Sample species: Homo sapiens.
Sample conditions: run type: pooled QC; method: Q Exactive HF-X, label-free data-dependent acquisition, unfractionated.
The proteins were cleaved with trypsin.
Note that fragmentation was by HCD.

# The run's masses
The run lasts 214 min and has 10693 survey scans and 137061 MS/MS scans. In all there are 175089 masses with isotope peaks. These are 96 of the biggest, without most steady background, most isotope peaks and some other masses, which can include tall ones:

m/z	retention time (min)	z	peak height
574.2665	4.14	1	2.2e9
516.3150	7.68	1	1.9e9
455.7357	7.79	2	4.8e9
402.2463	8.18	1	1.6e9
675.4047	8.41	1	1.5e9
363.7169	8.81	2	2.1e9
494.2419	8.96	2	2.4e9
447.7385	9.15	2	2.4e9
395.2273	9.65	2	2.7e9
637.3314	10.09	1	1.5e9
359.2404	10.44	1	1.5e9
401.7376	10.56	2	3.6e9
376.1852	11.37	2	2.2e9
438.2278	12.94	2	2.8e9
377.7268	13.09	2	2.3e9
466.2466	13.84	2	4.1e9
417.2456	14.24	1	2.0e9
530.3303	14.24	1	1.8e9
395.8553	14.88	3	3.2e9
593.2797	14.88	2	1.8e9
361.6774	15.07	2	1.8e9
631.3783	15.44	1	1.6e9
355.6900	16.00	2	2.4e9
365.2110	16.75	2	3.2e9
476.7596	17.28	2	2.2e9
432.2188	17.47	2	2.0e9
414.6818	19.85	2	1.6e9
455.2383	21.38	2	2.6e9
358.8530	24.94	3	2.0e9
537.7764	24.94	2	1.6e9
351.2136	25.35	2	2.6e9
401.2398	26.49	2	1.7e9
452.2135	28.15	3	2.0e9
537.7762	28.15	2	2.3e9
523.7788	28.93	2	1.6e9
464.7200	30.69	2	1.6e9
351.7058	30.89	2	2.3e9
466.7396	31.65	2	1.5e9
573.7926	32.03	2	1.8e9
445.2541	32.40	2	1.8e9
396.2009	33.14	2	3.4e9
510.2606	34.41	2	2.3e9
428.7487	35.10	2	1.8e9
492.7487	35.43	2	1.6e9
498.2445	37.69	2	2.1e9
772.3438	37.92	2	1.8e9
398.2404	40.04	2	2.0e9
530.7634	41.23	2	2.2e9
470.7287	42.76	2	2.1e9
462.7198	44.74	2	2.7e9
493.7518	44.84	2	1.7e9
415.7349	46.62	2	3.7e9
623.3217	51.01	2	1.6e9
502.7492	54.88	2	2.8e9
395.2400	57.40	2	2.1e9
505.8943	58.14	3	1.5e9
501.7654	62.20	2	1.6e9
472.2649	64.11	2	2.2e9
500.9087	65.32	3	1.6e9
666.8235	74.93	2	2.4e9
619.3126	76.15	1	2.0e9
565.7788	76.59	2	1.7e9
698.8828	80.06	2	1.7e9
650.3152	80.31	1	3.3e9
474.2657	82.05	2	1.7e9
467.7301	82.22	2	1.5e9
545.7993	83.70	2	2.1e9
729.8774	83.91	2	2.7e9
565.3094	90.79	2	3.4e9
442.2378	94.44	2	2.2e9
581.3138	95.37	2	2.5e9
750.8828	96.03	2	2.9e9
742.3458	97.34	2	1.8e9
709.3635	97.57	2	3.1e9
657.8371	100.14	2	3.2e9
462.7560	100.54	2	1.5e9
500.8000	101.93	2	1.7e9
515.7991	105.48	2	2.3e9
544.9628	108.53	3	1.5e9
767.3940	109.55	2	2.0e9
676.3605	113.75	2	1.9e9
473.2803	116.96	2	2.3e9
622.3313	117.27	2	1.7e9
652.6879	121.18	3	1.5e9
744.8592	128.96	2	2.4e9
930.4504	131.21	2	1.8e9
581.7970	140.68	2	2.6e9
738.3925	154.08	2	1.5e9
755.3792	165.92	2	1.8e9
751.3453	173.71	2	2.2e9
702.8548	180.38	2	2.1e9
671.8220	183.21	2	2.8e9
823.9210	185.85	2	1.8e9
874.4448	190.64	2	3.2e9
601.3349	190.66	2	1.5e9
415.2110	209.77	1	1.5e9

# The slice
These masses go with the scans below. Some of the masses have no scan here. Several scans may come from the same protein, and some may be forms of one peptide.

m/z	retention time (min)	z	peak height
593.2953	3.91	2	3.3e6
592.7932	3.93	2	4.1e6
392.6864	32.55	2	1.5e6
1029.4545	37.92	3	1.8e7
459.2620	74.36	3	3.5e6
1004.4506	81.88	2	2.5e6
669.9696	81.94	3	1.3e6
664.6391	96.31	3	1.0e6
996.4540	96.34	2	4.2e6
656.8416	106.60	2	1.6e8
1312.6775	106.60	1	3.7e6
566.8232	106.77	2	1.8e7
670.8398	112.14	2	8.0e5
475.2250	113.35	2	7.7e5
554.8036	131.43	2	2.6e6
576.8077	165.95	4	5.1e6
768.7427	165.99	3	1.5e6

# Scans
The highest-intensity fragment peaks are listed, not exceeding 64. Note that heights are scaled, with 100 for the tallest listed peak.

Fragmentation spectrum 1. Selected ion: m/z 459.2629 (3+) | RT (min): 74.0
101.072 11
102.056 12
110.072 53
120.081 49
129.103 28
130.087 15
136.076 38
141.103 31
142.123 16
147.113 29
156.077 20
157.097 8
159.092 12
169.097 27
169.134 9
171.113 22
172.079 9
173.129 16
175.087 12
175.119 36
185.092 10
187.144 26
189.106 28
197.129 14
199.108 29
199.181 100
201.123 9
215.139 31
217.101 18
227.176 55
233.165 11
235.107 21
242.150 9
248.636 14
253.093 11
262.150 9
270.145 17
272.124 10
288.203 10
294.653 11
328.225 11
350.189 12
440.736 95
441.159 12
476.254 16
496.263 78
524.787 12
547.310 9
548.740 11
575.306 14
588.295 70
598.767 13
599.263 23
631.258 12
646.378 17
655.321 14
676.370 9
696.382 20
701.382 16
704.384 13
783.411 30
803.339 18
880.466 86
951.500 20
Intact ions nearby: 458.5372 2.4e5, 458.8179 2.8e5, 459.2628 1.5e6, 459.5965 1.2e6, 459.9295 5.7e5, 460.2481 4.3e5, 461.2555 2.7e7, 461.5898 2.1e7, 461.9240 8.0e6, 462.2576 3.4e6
Sequence: LITPAPSSLPHSR
Estimated confidence: firm
From: Sorbin and SH3 domain-containing protein 1 (SORBS1, Q9BX66)
Annotation: 175.119 -> y1 | 262.150 -> y2 | 496.263 -> y4 | 248.636 -> y4++ | 696.382 -> y6 | 783.411 -> y7 | 880.466 -> y8 | 440.736 -> y8++ | 951.500 -> y9 | 476.254 -> y9++ | 524.787 -> y10++ | 350.189 -> y10+++ | 575.306 -> y11++ | 227.176 -> b2 | 328.225 -> b3 | 199.181 -> a2 | 141.103 -> int. PA-CO | 157.097 -> int. PS-CO | 169.097 -> int. PA | 171.113 -> int. TP-CO | 173.129 -> int. SL-CO | 185.092 -> int. PS | 187.144 -> int. IT-CO | 197.129 -> int. IT-H2O | 199.108 -> int. TP | 201.123 -> int. SL | 215.139 -> int. IT | 270.145 -> int. TPA | 272.124 -> int. PSS | 110.072 -> immonium H

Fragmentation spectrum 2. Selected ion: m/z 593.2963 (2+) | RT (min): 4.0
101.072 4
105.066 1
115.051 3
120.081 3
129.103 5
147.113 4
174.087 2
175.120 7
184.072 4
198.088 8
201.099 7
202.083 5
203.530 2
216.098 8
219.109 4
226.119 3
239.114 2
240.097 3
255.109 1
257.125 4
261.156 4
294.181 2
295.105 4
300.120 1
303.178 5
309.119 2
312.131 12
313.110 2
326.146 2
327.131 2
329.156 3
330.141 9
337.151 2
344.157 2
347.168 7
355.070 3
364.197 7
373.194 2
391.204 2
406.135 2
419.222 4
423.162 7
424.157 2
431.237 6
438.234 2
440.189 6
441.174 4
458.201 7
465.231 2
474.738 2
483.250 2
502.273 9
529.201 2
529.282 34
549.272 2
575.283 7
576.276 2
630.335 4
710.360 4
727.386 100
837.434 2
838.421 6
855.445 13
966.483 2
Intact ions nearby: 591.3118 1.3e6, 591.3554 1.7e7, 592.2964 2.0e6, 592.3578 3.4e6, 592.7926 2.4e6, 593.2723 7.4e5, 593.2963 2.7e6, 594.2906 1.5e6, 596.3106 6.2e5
Sequence: GGSQQPQAQQR as its M+1 isotope
Estimated confidence: firm
From: Sorbin and SH3 domain-containing protein 1 (SORBS1, Q9BX66)
Annotation: 175.120 -> y1 | 303.178 -> y2 | 431.237 -> y3 | 502.273 -> y4 | 630.335 -> y5 | 727.386 -> y6 | 364.197 -> y6++ | 855.445 -> y7 | 115.051 -> b2 | 202.083 -> b3 | 330.141 -> b4 | 458.201 -> b5 | 710.360 -> y6-NH3 | 838.421 -> y7-NH3 | 966.483 -> y8-NH3 | 184.072 -> b3-H2O | 312.131 -> b4-H2O | 440.189 -> b5-H2O | 441.174 -> b5-NH3 | 174.087 -> a3 | 198.088 -> int. SQ-H2O | 216.098 -> int. SQ | 226.119 -> int. QP | 257.125 -> int. QQ | 326.146 -> int. SQQ-H2O | 344.157 -> int. SQQ | 101.072 -> immonium Q

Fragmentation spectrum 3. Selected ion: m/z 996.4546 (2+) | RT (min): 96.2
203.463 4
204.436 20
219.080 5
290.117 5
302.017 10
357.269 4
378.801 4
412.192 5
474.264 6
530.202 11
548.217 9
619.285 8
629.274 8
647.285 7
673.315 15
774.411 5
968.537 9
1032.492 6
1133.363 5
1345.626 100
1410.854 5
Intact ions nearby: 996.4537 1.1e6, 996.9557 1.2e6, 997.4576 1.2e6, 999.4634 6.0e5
Sequence: SMASGGGVPTDEEQATGLER
Estimated confidence: good
From: Cytochrome c oxidase subunit 5B, mitochondrial (COX5B, P10606)
Annotation: 474.264 -> y4 | 774.411 -> y7 | 1032.492 -> y9 | 1345.626 -> y12 | 673.315 -> y12++ | 219.080 -> b2 | 290.117 -> b3 | 548.217 -> b7 | 647.285 -> b8 | 530.202 -> b7-H2O | 629.274 -> b8-H2O | 619.285 -> a8

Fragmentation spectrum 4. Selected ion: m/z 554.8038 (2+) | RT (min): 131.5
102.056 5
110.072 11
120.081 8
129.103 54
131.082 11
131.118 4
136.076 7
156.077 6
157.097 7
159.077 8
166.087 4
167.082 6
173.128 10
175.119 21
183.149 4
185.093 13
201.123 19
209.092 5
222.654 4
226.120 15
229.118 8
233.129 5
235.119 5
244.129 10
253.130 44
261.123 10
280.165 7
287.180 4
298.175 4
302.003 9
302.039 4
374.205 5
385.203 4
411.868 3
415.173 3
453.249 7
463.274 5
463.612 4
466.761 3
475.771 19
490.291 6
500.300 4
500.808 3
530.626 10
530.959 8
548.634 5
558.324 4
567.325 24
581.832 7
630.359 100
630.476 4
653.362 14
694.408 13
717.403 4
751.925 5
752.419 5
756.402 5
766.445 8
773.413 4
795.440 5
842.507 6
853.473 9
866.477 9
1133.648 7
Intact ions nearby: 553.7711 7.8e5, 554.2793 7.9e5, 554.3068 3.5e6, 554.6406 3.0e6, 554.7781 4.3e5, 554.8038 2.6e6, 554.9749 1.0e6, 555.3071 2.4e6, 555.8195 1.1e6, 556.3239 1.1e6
Sequence: ASPSLSLSLPH
Estimated confidence: firm
From: Sorbin and SH3 domain-containing protein 1 (SORBS1, Q9BX66)
Annotation: 156.077 -> y1 | 253.130 -> y2 | 453.249 -> y4 | 653.362 -> y6 | 766.445 -> y7 | 853.473 -> y8 | 475.771 -> y9++ | 159.077 -> b2 | 235.119 -> y2-H2O | 466.761 -> y9-H2O++ | 131.082 -> a2 | 280.165 -> int. PSL-H2O | 298.175 -> int. PSL | 110.072 -> immonium H

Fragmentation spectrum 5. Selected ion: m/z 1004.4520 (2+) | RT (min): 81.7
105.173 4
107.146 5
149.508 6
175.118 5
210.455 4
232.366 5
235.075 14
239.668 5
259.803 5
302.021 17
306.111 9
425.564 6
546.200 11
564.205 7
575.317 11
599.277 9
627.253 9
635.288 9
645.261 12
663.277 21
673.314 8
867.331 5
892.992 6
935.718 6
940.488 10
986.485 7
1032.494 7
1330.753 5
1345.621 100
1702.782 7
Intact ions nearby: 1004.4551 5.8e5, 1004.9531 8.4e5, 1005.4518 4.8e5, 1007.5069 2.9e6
Relative to scan 3, the neutral mass is about 15.99 Da heavier. The peaks in common include that scan's y9, y12 and y12++. Shifted by that mass: that scan's b2 to 235.075, b3 to 306.111, b7 to 564.205, b8 to 663.277.
Sequence: SM[+15.9949]ASGGGVPTDEEQATGLER
Estimated confidence: good
From: Cytochrome c oxidase subunit 5B, mitochondrial (COX5B, P10606)
Annotation: 175.118 -> y1 | 575.317 -> y5 | 1032.494 -> y9 | 1345.621 -> y12 | 673.314 -> y12++ | 1702.782 -> y17 | 235.075 -> b2 | 306.111 -> b3 | 564.205 -> b7 | 663.277 -> b8 | 546.200 -> b7-H2O | 599.277 -> b8-CH4SO | 645.261 -> b8-H2O

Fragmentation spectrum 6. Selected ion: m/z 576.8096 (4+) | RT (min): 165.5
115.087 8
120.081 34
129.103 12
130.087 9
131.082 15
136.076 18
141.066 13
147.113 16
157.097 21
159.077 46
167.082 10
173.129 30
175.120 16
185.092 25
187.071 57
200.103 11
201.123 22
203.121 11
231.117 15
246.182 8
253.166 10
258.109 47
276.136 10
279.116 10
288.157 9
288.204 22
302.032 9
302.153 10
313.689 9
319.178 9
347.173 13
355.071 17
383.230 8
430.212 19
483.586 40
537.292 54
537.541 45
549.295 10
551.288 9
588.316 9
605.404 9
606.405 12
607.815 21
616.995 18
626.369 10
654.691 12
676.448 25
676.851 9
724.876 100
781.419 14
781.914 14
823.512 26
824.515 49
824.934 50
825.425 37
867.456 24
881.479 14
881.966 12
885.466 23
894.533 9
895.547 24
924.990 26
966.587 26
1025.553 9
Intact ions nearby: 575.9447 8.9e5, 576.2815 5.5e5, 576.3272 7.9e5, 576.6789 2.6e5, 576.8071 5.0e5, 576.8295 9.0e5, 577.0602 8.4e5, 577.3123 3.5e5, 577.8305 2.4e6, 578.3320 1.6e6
Sequence: ASPSLSLSLPHLSWSDRPTPR
Estimated confidence: firm
From: Sorbin and SH3 domain-containing protein 1 (SORBS1, Q9BX66)
Annotation: 175.120 -> y1 | 626.369 -> y5 | 313.689 -> y5++ | 607.815 -> y10++ | 724.876 -> y12++ | 483.586 -> y12+++ | 781.419 -> y13++ | 824.934 -> y14++ | 881.479 -> y15++ | 924.990 -> y16++ | 616.995 -> y16+++ | 654.691 -> y17+++ | 537.292 -> y19++++ | 159.077 -> b2 | 141.066 -> b2-H2O | 131.082 -> a2 | 288.157 -> int. SLS | 537.541 -> y19++++ iso1 | 781.914 -> y13++ iso1

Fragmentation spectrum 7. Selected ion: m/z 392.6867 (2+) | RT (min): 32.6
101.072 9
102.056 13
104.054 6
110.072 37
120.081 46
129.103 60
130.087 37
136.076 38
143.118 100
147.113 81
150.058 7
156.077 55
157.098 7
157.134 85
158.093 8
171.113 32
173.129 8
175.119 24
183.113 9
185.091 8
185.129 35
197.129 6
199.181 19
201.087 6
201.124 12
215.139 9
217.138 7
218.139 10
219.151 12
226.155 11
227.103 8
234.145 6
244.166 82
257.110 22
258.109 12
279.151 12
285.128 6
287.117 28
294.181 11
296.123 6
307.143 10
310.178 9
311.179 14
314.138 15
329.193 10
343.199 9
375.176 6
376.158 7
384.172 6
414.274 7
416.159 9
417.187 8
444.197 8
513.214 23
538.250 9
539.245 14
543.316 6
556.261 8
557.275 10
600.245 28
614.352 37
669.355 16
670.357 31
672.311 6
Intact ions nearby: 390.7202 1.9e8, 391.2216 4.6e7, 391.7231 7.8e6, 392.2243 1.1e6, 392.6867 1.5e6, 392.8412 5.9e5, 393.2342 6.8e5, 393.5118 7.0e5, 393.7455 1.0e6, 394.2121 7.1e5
Sequence: ALSPEMH
Estimated confidence: firm
From: Sorbin and SH3 domain-containing protein 1 (SORBS1, Q9BX66)
Annotation: 156.077 -> y1 | 287.117 -> y2 | 416.159 -> y3 | 513.214 -> y4 | 257.110 -> y4++ | 600.245 -> y5 | 185.129 -> b2 | 157.134 -> a2 | 244.166 -> a3 | 384.172 -> prec-NH3++ | 296.123 -> int. SPE-H2O | 314.138 -> int. SPE | 102.056 -> immonium E | 104.054 -> immonium M | 110.072 -> immonium H

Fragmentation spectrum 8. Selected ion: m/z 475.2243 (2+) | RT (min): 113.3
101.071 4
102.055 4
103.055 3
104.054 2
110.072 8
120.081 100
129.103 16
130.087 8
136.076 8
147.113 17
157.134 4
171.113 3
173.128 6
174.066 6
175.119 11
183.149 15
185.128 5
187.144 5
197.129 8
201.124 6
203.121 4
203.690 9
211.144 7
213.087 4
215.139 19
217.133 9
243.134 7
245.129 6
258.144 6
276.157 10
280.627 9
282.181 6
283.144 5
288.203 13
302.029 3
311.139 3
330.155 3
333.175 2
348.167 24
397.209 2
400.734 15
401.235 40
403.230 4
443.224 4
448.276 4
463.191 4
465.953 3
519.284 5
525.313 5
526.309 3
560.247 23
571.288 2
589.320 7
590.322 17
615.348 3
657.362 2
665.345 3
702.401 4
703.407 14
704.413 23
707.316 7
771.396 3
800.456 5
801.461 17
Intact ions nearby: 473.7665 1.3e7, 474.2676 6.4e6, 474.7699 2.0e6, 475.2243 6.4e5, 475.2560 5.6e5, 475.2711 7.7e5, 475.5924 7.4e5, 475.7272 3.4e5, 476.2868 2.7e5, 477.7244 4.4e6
Sequence: unknown

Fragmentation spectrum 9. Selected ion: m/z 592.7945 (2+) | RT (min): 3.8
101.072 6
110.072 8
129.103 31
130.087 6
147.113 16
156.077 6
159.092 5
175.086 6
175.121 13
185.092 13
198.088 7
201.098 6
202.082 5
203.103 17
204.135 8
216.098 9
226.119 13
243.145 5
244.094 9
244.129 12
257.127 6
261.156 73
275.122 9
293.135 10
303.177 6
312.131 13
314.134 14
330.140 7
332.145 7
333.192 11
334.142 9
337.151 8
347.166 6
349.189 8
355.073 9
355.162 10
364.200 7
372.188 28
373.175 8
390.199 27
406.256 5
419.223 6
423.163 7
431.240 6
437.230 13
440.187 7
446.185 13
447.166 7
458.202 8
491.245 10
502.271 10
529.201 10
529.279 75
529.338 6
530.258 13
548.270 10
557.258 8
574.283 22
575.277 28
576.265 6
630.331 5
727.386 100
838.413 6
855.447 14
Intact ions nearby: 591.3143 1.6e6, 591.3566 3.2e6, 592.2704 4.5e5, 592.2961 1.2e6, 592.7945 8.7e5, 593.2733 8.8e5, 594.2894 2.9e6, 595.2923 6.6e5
Sequence: GGSQQPQAQQR
Estimated confidence: firm
From: Sorbin and SH3 domain-containing protein 1 (SORBS1, Q9BX66)
Annotation: 175.121 -> y1 | 303.177 -> y2 | 431.240 -> y3 | 502.271 -> y4 | 630.331 -> y5 | 727.386 -> y6 | 364.200 -> y6++ | 855.447 -> y7 | 202.082 -> b3 | 330.140 -> b4 | 458.202 -> b5 | 838.413 -> y7-NH3 | 312.131 -> b4-H2O | 440.187 -> b5-H2O | 101.072 -> immonium Q

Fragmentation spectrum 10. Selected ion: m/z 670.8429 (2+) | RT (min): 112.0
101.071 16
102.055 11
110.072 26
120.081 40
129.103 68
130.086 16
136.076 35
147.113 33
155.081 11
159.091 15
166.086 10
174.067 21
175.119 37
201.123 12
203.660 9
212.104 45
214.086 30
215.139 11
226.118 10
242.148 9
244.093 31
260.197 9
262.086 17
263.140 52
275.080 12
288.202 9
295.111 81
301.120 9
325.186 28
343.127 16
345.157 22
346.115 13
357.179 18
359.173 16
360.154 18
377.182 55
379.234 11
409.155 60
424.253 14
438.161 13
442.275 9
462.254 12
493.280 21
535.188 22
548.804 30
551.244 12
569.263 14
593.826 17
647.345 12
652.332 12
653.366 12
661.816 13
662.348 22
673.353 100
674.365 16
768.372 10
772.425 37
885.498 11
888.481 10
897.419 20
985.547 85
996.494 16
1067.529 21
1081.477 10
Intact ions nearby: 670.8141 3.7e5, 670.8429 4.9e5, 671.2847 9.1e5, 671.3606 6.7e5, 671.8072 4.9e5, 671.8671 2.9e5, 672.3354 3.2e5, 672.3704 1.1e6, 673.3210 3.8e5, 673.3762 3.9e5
Sequence: EDPNLVPSIS[+27.9949]NK
Estimated confidence: speculative
Competing matches: EDPNLVPS[+27.9949]ISNK - speculative
Same sequence; the site is what is uncertain.
From: Cytochrome c oxidase subunit 5B, mitochondrial (COX5B, P10606), if the peptide is right
Annotation under the best match: 147.113 -> y1 | 673.353 -> y6 | 772.425 -> y7 | 885.498 -> y8 | 548.804 -> y10++ | 569.263 -> b5 | 129.103 -> y1-H2O | 130.086 -> y1-NH3 | 438.161 -> b4-H2O | 551.244 -> b5-H2O | 102.055 -> a1

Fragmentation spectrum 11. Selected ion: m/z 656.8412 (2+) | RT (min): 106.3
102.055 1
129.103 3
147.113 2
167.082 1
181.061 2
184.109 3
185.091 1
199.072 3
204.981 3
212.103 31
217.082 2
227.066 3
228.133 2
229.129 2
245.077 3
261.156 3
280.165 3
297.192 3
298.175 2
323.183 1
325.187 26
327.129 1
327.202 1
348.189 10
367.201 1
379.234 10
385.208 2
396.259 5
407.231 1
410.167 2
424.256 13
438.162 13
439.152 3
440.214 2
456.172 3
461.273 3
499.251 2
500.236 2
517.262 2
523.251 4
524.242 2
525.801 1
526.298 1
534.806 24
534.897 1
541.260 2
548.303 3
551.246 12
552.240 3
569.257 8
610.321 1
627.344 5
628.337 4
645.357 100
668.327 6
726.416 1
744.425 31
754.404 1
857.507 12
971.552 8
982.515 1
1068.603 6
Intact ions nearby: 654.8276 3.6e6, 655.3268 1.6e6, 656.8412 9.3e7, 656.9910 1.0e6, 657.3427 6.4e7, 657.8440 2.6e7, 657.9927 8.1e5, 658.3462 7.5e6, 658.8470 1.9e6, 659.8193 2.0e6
Sequence: EDPNLVPSISNK
Estimated confidence: firm
From: Cytochrome c oxidase subunit 5B, mitochondrial (COX5B, P10606)
Annotation: 147.113 -> y1 | 261.156 -> y2 | 348.189 -> y3 | 461.273 -> y4 | 548.303 -> y5 | 645.357 -> y6 | 323.183 -> y6++ | 744.425 -> y7 | 857.507 -> y8 | 971.552 -> y9 | 1068.603 -> y10 | 534.806 -> y10++ | 245.077 -> b2 | 456.172 -> b4 | 569.257 -> b5 | 668.327 -> b6 | 129.103 -> y1-H2O | 627.344 -> y6-H2O | 726.416 -> y7-H2O | 525.801 -> y10-H2O++ | 526.298 -> y10-NH3++ | 227.066 -> b2-H2O | 438.162 -> b4-H2O | 551.246 -> b5-H2O | 102.055 -> a1 | 217.082 -> a2 | 541.260 -> a5 | 167.082 -> int. PS-H2O | 184.109 -> int. PN-CO | 185.091 -> int. PS | 212.103 -> int. PN | 228.133 -> int. NL | 280.165 -> int. PSI-H2O | 298.175 -> int. PSI | 325.187 -> int. PNL | 327.129 -> int. DPN | 327.202 -> int. NLV | 385.208 -> int. PSIS | 424.256 -> int. PNLV | 440.214 -> int. DPNL | 499.251 -> int. PSISN

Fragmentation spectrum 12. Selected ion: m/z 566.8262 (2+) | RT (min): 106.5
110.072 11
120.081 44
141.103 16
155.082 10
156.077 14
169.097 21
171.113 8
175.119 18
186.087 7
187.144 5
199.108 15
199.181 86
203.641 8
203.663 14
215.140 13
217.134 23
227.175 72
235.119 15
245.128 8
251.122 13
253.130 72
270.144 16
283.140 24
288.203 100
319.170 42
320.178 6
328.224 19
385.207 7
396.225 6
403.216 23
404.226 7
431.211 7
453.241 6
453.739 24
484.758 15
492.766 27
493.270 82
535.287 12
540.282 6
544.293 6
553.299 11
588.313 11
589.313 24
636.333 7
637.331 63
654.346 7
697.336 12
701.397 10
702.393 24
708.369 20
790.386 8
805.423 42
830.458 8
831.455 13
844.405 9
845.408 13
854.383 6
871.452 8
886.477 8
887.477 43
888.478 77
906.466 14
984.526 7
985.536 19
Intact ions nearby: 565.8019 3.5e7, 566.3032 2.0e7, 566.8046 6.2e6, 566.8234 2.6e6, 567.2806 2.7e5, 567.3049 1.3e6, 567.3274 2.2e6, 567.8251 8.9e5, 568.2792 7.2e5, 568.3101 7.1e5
Against scan 1, the neutral mass is about 243.13 Da lighter. Recurring here: that scan's b2 and b3. Shifted by that mass, divided by the ion's charge: that scan's y4 to 253.130 (y2 here), y7 to 540.282 (y5 here), y8 to 637.331 (y6 here), y8++ to 319.170 (y6++ here), y9 to 708.369 (y7 here).
Sequence: LITPAPSSLPH
Estimated confidence: good
From: Sorbin and SH3 domain-containing protein 1 (SORBS1, Q9BX66)
Annotation: 156.077 -> y1 | 253.130 -> y2 | 540.282 -> y5 | 637.331 -> y6 | 319.170 -> y6++ | 708.369 -> y7 | 805.423 -> y8 | 403.216 -> y8++ | 906.466 -> y9 | 453.739 -> y9++ | 227.175 -> b2 | 328.224 -> b3 | 235.119 -> y2-H2O | 199.181 -> a2 | 270.144 -> int. TPA | 385.207 -> int. PSSL | 553.299 -> int. PAPSSL | 110.072 -> immonium H

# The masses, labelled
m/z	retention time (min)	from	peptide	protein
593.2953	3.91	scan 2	GGSQQPQAQQR as its M+1 isotope	SORBS1
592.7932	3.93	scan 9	GGSQQPQAQQR	SORBS1
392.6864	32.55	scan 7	ALSPEMH	SORBS1
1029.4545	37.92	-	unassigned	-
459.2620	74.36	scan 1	LITPAPSSLPHSR	SORBS1
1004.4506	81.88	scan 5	SM[+15.9949]ASGGGVPTDEEQATGLER	COX5B
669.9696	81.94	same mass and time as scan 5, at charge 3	SM[+15.9949]ASGGGVPTDEEQATGLER	COX5B
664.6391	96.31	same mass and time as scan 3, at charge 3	SMASGGGVPTDEEQATGLER	COX5B
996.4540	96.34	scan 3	SMASGGGVPTDEEQATGLER	COX5B
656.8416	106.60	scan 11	EDPNLVPSISNK	COX5B
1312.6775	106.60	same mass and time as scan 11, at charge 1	EDPNLVPSISNK	COX5B
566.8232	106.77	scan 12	LITPAPSSLPH	SORBS1
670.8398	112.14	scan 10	EDPNLVPSIS[+27.9949]NK (only a guess)	COX5B, if the peptide is right
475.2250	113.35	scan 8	unassigned	-
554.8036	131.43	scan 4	ASPSLSLSLPH	SORBS1
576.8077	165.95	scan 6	ASPSLSLSLPHLSWSDRPTPR	SORBS1
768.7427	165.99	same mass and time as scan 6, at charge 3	ASPSLSLSLPHLSWSDRPTPR	SORBS1

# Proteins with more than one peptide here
- Scans 1, 2, 4, 6, 7, 9 and 12: 6 peptides of Sorbin and SH3 domain-containing protein 1 (SORBS1, Q9BX66). These scans cover residues 962-974, 976-982, 1027-1047 and 1210-1220 of its 1292 residues.
- Scans 3, 5 and 11: 2 peptides of Cytochrome c oxidase subunit 5B, mitochondrial (COX5B, P10606). These scans cover residues 30-49 and 75-86 of its 129 residues. Scan 10 may belong here too.